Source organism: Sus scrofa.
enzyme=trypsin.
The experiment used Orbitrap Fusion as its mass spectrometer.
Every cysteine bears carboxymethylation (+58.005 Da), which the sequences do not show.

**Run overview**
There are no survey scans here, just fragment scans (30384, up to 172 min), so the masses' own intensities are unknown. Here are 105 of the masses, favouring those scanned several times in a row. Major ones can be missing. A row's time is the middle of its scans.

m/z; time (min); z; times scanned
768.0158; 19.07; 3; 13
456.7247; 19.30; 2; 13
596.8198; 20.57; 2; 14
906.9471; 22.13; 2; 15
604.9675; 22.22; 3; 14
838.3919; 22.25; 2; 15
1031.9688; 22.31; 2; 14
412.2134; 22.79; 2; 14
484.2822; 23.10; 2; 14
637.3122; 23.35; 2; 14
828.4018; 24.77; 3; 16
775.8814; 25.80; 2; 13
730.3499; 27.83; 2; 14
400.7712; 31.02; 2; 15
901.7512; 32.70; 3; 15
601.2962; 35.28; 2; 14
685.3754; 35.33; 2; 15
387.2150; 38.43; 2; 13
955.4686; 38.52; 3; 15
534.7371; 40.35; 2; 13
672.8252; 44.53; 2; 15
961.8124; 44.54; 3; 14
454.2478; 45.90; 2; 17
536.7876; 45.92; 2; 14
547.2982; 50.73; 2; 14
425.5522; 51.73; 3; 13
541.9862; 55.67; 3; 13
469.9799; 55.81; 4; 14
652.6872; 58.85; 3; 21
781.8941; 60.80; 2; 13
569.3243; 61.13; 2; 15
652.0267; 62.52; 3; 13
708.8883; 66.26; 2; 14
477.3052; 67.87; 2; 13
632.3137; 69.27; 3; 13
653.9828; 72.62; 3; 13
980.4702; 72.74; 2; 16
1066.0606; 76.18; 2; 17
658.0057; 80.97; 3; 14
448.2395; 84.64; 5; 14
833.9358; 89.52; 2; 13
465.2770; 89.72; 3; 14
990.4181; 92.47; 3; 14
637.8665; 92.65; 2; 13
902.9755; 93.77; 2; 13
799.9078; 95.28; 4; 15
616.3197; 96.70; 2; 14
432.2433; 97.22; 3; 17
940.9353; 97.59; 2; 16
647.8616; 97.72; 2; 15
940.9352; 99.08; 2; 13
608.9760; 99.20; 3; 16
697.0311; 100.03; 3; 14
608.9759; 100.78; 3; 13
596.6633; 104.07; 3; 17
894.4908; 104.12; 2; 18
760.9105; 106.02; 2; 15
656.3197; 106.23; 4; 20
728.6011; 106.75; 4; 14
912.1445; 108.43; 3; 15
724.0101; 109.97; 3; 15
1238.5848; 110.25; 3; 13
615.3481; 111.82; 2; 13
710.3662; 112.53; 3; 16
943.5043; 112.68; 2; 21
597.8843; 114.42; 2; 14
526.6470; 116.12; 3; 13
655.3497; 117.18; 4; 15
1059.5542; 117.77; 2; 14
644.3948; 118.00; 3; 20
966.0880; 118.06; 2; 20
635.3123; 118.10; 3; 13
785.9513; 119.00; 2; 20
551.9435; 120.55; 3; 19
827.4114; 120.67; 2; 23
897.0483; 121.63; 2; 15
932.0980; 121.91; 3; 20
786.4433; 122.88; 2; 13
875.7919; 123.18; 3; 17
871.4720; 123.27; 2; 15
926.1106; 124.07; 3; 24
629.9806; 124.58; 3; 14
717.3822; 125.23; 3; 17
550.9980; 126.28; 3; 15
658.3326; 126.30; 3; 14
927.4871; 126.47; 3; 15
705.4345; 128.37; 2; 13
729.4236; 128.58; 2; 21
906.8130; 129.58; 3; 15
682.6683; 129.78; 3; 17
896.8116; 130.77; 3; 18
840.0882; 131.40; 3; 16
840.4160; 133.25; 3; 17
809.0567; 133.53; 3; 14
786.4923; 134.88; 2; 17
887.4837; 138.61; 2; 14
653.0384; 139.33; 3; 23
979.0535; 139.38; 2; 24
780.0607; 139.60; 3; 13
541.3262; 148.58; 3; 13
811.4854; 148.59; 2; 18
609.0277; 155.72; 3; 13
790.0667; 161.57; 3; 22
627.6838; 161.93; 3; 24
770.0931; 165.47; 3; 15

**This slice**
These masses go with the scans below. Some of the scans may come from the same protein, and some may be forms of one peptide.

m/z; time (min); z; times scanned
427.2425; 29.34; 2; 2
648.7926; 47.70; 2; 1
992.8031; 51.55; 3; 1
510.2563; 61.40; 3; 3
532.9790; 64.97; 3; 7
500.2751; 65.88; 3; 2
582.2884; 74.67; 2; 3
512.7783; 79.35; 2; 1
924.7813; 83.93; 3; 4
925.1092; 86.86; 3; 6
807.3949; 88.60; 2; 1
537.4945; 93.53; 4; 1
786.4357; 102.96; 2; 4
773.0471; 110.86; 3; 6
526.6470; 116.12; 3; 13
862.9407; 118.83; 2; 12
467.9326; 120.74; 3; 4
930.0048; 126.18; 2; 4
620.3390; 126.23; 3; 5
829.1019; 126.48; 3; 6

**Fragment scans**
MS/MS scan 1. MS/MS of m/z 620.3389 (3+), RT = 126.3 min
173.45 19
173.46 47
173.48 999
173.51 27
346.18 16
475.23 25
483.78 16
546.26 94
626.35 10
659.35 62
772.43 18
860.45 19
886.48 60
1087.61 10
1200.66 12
Rank 1: FSPLTSNLINLLAENGR
Probability: 0.90
Peak annotations: 546.26 = y5; 659.35 = y6; 886.48 = y8; 475.23 = y4; 860.45 = b8; 772.43 = y7; 346.18 = y3; 1200.66 = b11; 626.35 = int PLTSNL

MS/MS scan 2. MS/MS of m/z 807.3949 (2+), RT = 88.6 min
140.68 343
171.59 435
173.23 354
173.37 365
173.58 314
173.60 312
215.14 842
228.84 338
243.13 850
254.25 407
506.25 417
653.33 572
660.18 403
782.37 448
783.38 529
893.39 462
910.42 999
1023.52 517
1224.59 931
Rank 1: ELFSNLQEFAGSSGK
Probability: 0.99
Peak annotations: 910.42 = y9; 1224.59 = y12; 243.13 = b2; 215.14 = a2; 653.33 = y7; 1023.52 = y10; 893.39 = y9-NH3; 782.37 = y8; 506.25 = y6

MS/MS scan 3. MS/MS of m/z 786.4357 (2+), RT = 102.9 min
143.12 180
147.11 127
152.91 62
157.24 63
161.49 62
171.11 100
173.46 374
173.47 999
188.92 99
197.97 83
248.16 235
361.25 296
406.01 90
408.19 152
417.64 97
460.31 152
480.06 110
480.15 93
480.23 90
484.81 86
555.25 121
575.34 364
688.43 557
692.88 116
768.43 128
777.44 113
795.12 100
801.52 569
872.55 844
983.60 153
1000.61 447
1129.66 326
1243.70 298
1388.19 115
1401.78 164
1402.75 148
Rank 1: GIGTNEQAIIDVLTK
Probability: 0.99
Peak annotations: 872.55 = y8; 801.52 = y7; 688.43 = y6; 1000.61 = y9; 575.34 = y5; 1129.66 = y10; 1243.70 = y11; 361.25 = y3; 248.16 = y2; 143.12 = a2; 1401.78 = y13; 460.31 = y4; 147.11 = y1; 555.25 = b6-NH3; 692.88 = y13-NH3++; 777.44 = prec-H2O++; 171.11 = b2

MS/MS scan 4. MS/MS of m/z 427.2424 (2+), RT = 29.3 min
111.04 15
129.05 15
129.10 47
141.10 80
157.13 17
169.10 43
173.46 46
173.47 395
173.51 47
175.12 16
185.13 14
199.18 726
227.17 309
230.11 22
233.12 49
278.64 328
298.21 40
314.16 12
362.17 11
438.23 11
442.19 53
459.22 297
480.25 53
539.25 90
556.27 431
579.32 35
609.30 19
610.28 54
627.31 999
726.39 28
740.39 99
Rank 1: no peptide assigned

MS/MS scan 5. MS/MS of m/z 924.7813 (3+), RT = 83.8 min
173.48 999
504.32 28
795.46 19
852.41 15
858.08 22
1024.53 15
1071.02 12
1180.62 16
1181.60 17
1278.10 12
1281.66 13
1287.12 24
Rank 1: VTPNGYTLDQCIQTGVDNPGHPFIK
Probability: 0.90
Peak annotations: 504.32 = y4; 858.08 = y23+++; 795.46 = y7; 1180.62 = y11; 1024.53 = y9; 1281.66 = y12; 1278.10 = y23-NH3++; 1071.02 = y19++

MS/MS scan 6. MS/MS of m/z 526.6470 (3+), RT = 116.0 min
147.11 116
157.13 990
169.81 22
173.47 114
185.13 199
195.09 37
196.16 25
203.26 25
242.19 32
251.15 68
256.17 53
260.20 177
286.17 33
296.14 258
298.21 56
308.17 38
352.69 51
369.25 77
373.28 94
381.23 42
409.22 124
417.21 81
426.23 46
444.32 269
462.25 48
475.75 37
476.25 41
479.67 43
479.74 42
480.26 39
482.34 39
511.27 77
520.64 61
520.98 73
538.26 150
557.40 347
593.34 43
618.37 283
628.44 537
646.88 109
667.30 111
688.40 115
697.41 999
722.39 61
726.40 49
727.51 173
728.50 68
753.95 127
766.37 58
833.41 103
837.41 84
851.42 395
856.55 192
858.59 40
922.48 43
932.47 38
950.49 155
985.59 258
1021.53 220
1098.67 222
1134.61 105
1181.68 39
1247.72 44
Rank 1: ALTGHLEEVALALLK
Probability: 0.99
Peak annotations: 697.41 = y13++; 157.13 = a2; 628.44 = y6; 851.42 = b8; 557.40 = y5; 618.37 = y11++; 444.32 = y4; 296.14 = int TGH; 985.59 = y9; 1098.67 = y10; 1021.53 = b10; 185.13 = b2; 856.55 = y8; 260.20 = y2; 727.51 = y7; 950.49 = b9; 753.95 = y14++; 409.22 = int LTGH; 147.11 = y1; 688.40 = y13-H2O++; 646.88 = y12++; 1134.61 = b11; 833.41 = b8-H2O; 373.28 = y3; 417.21 = b8-H2O++; 511.27 = b10++; 369.25 = int ALAL; 520.98 = prec-NH3+++; 251.15 = int HL; 520.64 = prec-H2O+++; 722.39 = b7; 298.21 = int LAL; 256.17 = int ALA; 352.69 = b7-H2O++; 593.34 = b6; 476.25 = b9++ isotope; 480.26 = b5; 308.17 = int GHL; 475.75 = b9++; 195.09 = int GH; 286.17 = b3

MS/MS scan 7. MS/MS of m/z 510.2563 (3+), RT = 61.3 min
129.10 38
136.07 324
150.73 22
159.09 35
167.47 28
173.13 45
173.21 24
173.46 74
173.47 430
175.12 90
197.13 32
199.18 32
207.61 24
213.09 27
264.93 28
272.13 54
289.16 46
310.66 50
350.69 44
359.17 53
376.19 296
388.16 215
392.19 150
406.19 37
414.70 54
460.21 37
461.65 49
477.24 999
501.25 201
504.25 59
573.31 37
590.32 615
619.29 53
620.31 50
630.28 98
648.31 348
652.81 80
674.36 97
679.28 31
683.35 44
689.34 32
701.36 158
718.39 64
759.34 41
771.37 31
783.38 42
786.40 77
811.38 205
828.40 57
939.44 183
Rank 1: SYHIFYQITSNR
Probability: 0.99
Peak annotations: 477.24 = y4; 590.32 = y5; 648.31 = b5; 136.07 = imm(Y); 376.19 = y3; 388.16 = b3; 811.38 = b6; 501.25 = b4; 939.44 = b7; 701.36 = y6-NH3; 175.12 = y1; 718.39 = y6; 504.25 = prec-H2O+++; 272.13 = y2-NH3; 359.17 = y3-NH3; 289.16 = y2; 350.69 = y6-H2O++; 783.38 = a6; 406.19 = b6++; 460.21 = y4-NH3

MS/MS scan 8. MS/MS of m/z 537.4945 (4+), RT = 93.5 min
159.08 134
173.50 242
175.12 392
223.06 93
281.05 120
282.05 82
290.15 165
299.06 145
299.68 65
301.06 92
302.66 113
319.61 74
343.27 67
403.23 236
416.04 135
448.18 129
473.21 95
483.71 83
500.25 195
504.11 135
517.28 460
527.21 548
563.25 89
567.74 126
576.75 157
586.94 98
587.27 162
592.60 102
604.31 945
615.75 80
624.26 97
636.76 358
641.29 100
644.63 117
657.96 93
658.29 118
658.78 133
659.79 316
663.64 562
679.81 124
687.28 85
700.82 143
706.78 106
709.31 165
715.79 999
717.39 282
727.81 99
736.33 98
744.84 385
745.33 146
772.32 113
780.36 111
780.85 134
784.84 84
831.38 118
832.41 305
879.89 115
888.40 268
Rank 1: GTGGVDTAAVADVYDISNIDR with a calcium ion in place of two protons (+37.947 Da); the site is not settled
Probability: 0.90
Peak annotations: 604.31 = y5; 517.28 = y4; 175.12 = y1; 744.84 = y13++; 659.79 = y11++; 832.41 = y7; 717.39 = y6; 888.40 = y16++; 403.23 = y3; 500.25 = y4-NH3; 290.15 = y2; 709.31 = y12++; 587.27 = y5-NH3; 159.08 = b2; 879.89 = y16-NH3++; 302.66 = y5++; 780.36 = y14++; 641.29 = b8-H2O; 736.33 = y13-NH3++; 624.26 = y10++; 615.75 = y10-NH3++

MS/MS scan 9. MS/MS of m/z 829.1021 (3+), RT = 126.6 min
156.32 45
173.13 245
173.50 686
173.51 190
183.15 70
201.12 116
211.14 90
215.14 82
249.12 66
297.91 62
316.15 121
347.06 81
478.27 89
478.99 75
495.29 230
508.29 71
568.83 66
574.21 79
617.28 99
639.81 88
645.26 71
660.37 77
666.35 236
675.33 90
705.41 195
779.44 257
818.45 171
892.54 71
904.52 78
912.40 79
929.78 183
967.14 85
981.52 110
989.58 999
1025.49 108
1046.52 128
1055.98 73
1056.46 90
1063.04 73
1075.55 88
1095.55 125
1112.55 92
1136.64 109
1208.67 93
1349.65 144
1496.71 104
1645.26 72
Rank 1: IHQVLNPSCLDAFPLLSAYVAR
Probability: 0.90
Peak annotations: 989.58 = y9; 779.44 = y7; 173.13 = int LS-CO; 666.35 = y6; 495.29 = y9++; 705.41 = b6; 1349.65 = b12; 201.12 = int LS; 1136.64 = y10; 1496.71 = b13; 211.14 = int PL; 675.33 = b12++; 478.27 = b4; 639.81 = b11++; 574.21 = int PSCLD; 892.54 = y8; 508.29 = y4; 183.15 = int PL-CO; 568.83 = y10++

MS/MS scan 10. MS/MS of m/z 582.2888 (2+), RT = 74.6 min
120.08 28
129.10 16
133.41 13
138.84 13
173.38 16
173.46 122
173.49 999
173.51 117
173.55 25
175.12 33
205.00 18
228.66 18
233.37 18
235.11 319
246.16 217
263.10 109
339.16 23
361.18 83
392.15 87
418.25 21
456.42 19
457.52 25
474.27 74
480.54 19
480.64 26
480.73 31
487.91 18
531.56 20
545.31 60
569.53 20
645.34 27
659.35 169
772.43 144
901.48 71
Rank 1: EDFVELNAAR
Probability: 0.90
Peak annotations: 246.16 = y2; 772.43 = y7; 392.15 = b3; 901.48 = y8-H2O; 175.12 = y1; 120.08 = imm(F)

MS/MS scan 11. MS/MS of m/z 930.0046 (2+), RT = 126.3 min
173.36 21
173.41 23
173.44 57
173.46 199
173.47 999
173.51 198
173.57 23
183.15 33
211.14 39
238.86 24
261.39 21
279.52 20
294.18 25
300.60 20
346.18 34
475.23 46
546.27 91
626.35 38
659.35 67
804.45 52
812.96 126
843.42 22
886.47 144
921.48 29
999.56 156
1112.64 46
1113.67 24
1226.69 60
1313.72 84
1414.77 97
Same neutral mass as scan 1, in a different charge state and at about the same time. The peaks in common include scan 1's y3, y4, y5, y6 and y8.
Rank 1: FSPLTSNLINLLAENGR
Probability: 0.99
Peak annotations: 999.56 = y9; 886.47 = y8; 812.96 = y15++; 1414.77 = y13; 546.27 = y5; 659.35 = y6; 1226.69 = y11; 804.45 = y15-NH3++; 1112.64 = y10; 475.23 = y4; 626.35 = int PLTSNL; 346.18 = y3; 921.48 = prec-NH3++; 843.42 = b8-NH3

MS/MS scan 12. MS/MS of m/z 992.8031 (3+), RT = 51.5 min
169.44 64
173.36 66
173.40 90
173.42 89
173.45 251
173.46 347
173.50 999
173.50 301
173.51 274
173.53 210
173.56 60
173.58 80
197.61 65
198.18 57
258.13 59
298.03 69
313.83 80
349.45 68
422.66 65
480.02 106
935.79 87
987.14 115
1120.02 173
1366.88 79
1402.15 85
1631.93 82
Rank 1: no reliable match

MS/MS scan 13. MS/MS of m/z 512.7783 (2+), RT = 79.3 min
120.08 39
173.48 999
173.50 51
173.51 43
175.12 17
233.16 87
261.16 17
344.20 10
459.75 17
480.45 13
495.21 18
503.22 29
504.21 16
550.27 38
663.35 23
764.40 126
Rank 1: FITILCTR
Probability: 0.99
Peak annotations: 764.40 = y6; 233.16 = a2; 120.08 = imm(F); 550.27 = y4; 663.35 = y5; 261.16 = b2; 175.12 = y1; 344.20 = b3-H2O

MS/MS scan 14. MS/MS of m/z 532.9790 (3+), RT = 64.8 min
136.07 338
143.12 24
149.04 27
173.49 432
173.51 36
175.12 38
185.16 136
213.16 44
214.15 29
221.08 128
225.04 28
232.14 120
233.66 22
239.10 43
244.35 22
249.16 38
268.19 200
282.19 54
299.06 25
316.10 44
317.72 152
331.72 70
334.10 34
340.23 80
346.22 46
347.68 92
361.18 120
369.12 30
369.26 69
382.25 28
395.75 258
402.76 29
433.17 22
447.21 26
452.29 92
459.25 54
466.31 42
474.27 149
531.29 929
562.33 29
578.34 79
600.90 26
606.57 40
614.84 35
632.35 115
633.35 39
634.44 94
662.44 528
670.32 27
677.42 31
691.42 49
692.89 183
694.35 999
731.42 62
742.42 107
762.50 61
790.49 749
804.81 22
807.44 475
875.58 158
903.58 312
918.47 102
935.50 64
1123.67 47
Rank 1: LVRPPVQIYGIEGR
Probability: 0.99
Peak annotations: 694.35 = y6; 531.29 = y5; 790.49 = b7; 662.44 = b6; 807.44 = y7; 136.07 = imm(Y); 903.58 = b8; 395.75 = b7++; 692.89 = y12++; 875.58 = a8; 474.27 = y4; 185.16 = a2; 361.18 = y3; 232.14 = y2; 742.42 = y13++; 918.47 = y8-NH3; 634.44 = a6; 452.29 = b8++; 347.68 = y6++; 331.72 = b6++; 369.26 = b3; 935.50 = y8; 762.50 = a7; 282.19 = b5++; 459.25 = y8-H2O++; 1123.67 = b10; 213.16 = b2; 466.31 = b4; 175.12 = y1; 614.84 = y11++; 562.33 = b10++; 233.66 = b4++

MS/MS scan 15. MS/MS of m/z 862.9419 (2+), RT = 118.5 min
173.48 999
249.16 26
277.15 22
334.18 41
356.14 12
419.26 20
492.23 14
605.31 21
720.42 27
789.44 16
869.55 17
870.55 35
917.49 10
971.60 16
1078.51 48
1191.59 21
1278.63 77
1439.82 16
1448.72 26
Rank 1: LYGISLCQAILDETK
Probability: 0.99
Peak annotations: 1278.63 = y11; 1078.51 = y9; 334.18 = b3; 249.16 = a2; 1448.72 = y13; 277.15 = b2; 605.31 = y5; 1191.59 = y10; 789.44 = y7; 492.23 = y4; 917.49 = y8

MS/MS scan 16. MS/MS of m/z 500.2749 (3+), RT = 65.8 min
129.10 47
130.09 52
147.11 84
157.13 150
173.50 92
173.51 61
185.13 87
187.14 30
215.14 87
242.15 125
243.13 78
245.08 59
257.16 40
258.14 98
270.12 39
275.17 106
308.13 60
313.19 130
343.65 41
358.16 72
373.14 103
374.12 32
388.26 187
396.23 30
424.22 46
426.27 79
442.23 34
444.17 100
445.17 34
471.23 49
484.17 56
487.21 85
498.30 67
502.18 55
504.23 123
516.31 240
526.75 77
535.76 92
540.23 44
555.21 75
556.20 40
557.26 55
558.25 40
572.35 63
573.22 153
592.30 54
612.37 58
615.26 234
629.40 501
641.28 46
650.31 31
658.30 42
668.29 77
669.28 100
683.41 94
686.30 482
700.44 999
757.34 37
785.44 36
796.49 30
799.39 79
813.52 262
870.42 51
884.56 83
Rank 1: IEDEQALAIQLQK
Probability: 0.50
Alternatives: IEDEQALALQLQK (0.50)
Leucine and isoleucine cannot be told apart here.
Peak annotations (first sequence): 700.44 = y6; 629.40 = y5; 686.30 = b6; 813.52 = y7; 516.31 = y4; 615.26 = b5; 388.26 = y3; 157.13 = int AL-CO; 313.19 = int QAL; 242.15 = int IQ; 275.17 = y2; 373.14 = int DEQ; 444.17 = int DEQA; 669.28 = b6-NH3; 258.14 = y2-NH3; 683.41 = y6-NH3; 185.13 = int AL; 215.14 = a2; 487.21 = b4; 147.11 = y1; 884.56 = y8; 799.39 = b7; 426.27 = int LAIQ; 243.13 = b2; 668.29 = b6-H2O; 358.16 = b3; 498.30 = y9-NH3++; 245.08 = int ED; 612.37 = y5-NH3; 502.18 = int EDEQ; 130.09 = y1-NH3; 870.42 = b8; 129.10 = y1-H2O; 658.30 = a6; 257.16 = y2-H2O; 442.23 = int EQAL; 796.49 = y7-NH3

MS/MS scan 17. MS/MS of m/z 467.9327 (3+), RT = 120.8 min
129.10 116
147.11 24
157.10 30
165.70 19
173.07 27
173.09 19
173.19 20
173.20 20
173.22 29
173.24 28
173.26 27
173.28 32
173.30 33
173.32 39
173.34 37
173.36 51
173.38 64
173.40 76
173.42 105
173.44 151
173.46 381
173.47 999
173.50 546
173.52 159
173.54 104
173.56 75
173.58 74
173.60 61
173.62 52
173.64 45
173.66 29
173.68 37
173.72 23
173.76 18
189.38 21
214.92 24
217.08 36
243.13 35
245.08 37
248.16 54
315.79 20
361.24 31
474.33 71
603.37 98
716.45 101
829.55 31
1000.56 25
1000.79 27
Rank 1: GVDEATIIEILTK
Probability: 0.90
Peak annotations: 129.10 = a2; 716.45 = y6; 603.37 = y5; 474.33 = y4; 248.16 = y2; 361.24 = y3; 829.55 = y7; 157.10 = b2; 147.11 = y1

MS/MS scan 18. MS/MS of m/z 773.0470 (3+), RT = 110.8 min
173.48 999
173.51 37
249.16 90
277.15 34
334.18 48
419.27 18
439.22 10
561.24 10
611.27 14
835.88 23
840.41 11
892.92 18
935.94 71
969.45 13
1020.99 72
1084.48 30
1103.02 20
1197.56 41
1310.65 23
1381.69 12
Relative to scan 15, this peptide measures about 592.25 Da heavier. Recurring here: that scan's b2 and b3. Moved by the same mass: scan 15's y4 to 1084.48 (y9 here), y5 to 1197.56 (y10 here), y7 to 1381.69 (y12 here).
Rank 1: LYGISLCQAILDETKGDYEK
Probability: 0.99
Peak annotations: 249.16 = a2; 1020.99 = y18++; 935.94 = y16++; 334.18 = b3; 1197.56 = y10; 277.15 = b2; 1084.48 = y9; 1310.65 = y11; 835.88 = y14++; 611.27 = y5; 969.45 = y8; 1381.69 = y12; 840.41 = y7; 439.22 = y3

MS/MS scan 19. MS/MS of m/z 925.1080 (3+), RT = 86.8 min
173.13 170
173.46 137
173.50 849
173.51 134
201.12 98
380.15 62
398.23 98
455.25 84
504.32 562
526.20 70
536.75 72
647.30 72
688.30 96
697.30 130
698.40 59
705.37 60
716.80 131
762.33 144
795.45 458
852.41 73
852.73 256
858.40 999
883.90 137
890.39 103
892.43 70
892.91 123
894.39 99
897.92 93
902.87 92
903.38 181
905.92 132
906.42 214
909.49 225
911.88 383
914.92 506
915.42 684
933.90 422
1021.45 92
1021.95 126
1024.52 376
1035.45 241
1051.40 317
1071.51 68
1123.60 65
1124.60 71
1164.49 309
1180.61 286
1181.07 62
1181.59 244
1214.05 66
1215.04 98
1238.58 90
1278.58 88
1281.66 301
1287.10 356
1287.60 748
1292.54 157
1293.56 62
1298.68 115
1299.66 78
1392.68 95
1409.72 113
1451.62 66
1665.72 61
Relative to scan 5, this peptide measures about 0.98 Da heavier. Recurring here: that scan's y4, y7, y9, y11 and y12. Moved by the same mass, divided by the ion's charge: that scan's y23+++ to 858.40.
Rank 1: VTPN[Deamidated]GYTLDQCIQTGVDNPGHPFIK
Probability: 0.95
Peak annotations: 858.40 = y23+++; 1287.60 = y23++ isotope; 504.32 = y4; 795.45 = y7; 1024.52 = y9; 1287.10 = y23++; 1281.66 = y12; 1180.61 = y11; 909.49 = y8; 173.13 = a2; 1409.72 = y13; 398.23 = y7++; 201.12 = b2; 1392.68 = y13-NH3; 897.92 = y16-NH3++; 1238.58 = y22++; 1278.58 = y23-NH3++; 455.25 = y8++; 647.30 = int PN[Deamidated]GYTL; 1124.60 = y10 isotope; 1123.60 = y10; 1181.07 = y21++; 705.37 = y13++; 698.40 = y6

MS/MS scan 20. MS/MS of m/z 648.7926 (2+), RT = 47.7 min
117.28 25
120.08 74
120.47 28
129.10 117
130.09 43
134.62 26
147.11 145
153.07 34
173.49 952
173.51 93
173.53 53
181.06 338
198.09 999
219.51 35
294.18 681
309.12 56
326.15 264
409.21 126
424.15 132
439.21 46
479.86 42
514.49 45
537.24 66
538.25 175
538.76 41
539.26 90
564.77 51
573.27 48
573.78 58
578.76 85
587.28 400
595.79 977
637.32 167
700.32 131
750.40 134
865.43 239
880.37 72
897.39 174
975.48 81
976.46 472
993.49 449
Rank 1: LKDCPSGEDFK
Probability: 0.90
Peak annotations: 294.18 = y2; 538.25 = y4; 147.11 = y1; 409.21 = y3; 129.10 = y1-H2O; 120.08 = imm(F); 130.09 = y1-NH3

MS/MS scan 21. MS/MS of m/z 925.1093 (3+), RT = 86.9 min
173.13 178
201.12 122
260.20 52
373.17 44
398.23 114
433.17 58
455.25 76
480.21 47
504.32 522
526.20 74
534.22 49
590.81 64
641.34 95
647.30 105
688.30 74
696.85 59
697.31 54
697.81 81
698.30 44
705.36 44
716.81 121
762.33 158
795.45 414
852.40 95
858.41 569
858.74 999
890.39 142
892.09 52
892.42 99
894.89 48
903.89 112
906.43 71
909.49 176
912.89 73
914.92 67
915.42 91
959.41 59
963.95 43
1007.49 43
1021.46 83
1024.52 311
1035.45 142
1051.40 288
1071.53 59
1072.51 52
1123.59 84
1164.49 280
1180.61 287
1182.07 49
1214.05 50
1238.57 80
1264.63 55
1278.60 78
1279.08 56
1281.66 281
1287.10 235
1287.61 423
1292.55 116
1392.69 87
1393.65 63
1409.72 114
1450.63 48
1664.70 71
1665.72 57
Same precursor as scan 19 and at about the same time. Shared peaks include scan 19's y10, y11, y12, y13, y13++, y22++, y23++ and y23+++.
Rank 1: VTPN[Deamidated]GYTLDQCIQTGVDNPGHPFIK
Probability: 0.90
Peak annotations: 858.74 = y23+++ isotope; 858.41 = y23+++; 504.32 = y4; 1287.61 = y23++ isotope; 795.45 = y7; 1024.52 = y9; 1180.61 = y11; 1281.66 = y12; 1287.10 = y23++; 173.13 = a2; 909.49 = y8; 201.12 = b2; 398.23 = y7++; 1409.72 = y13; 647.30 = int PN[Deamidated]GYTL; 1392.69 = y13-NH3; 1123.59 = y10; 1238.57 = y22++; 1278.60 = y23-NH3++; 455.25 = y8++; 590.81 = y11++; 696.85 = y13-NH3++; 433.17 = int PN[Deamidated]GY; 1264.63 = y12-NH3; 260.20 = y2; 534.22 = int PN[Deamidated]GYT; 373.17 = int TGVD; 705.36 = y13++; 963.95 = y17++; 1007.49 = y9-NH3

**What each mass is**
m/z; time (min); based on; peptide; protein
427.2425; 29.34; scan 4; not assigned; -
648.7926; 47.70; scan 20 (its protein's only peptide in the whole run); LKDCPSGEDFK; JMJD1C (rests on one peptide)
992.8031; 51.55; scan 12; not assigned; -
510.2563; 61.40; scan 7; SYHIFYQITSNR; MYH2
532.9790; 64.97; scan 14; LVRPPVQIYGIEGR; ATP5PO
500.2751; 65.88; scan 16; IEDEQALAIQLQK (I or L uncertain); MYH2
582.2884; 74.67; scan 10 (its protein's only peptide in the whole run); EDFVELNAAR; NOX4 (rests on one peptide)
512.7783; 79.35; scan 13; FITILCTR; ANXA8
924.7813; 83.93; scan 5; VTPNGYTLDQCIQTGVDNPGHPFIK; CKMT2
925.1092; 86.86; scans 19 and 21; VTPN[Deamidated]GYTLDQCIQTGVDNPGHPFIK; CKMT2
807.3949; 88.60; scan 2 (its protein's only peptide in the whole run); ELFSNLQEFAGSSGK; a variant or close relative of Methyltransferase type 11 domain-containing protein (A0A8D1R9W9) (rests on one peptide)
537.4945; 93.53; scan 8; GTGGVDTAAVADVYDISNIDR, carrying a calcium ion in place of two protons (+37.947 Da) at an undetermined site; CKMT2
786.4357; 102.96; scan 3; GIGTNEQAIIDVLTK; ANXA8
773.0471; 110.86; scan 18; LYGISLCQAILDETKGDYEK; ANXA1
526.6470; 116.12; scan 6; ALTGHLEEVALALLK; ANXA1
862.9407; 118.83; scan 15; LYGISLCQAILDETK; ANXA1
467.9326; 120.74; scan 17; GVDEATIIEILTK; a variant or close relative of ANXA1
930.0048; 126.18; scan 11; FSPLTSNLINLLAENGR; ATP5PO
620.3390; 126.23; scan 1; FSPLTSNLINLLAENGR; ATP5PO
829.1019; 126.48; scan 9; IHQVLNPSCLDAFPLLSAYVAR; GSTP1

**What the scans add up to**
- Scans 1, 11 and 14: 2 peptides of ATP synthase peripheral stalk subunit OSCP, mitochondrial (ATP5PO, Q2EN81). These scans cover residues 27-40 and 101-117 of its 213 residues.
- Scans 3 and 13: 2 peptides of Annexin (ANXA8, A0A8D1VJG8). These scans cover residues 63-77 and 228-235 of its 354 residues.
- Scans 5, 8, 19 and 21: 2 peptides of Creatine kinase S-type, mitochondrial (CKMT2, A0A8D0TDG9). These scans cover residues 156-180 and 431-451 of its 493 residues.
- Scans 6, 15, 17 and 18: 4 peptides of Annexin A1 (ANXA1, P19619) or of its close relatives.
- Scans 7 and 16: 2 peptides of Myosin-2 (MYH2, Q9TV63). These scans cover residues 285-296 and 1098-1110 of its 1939 residues.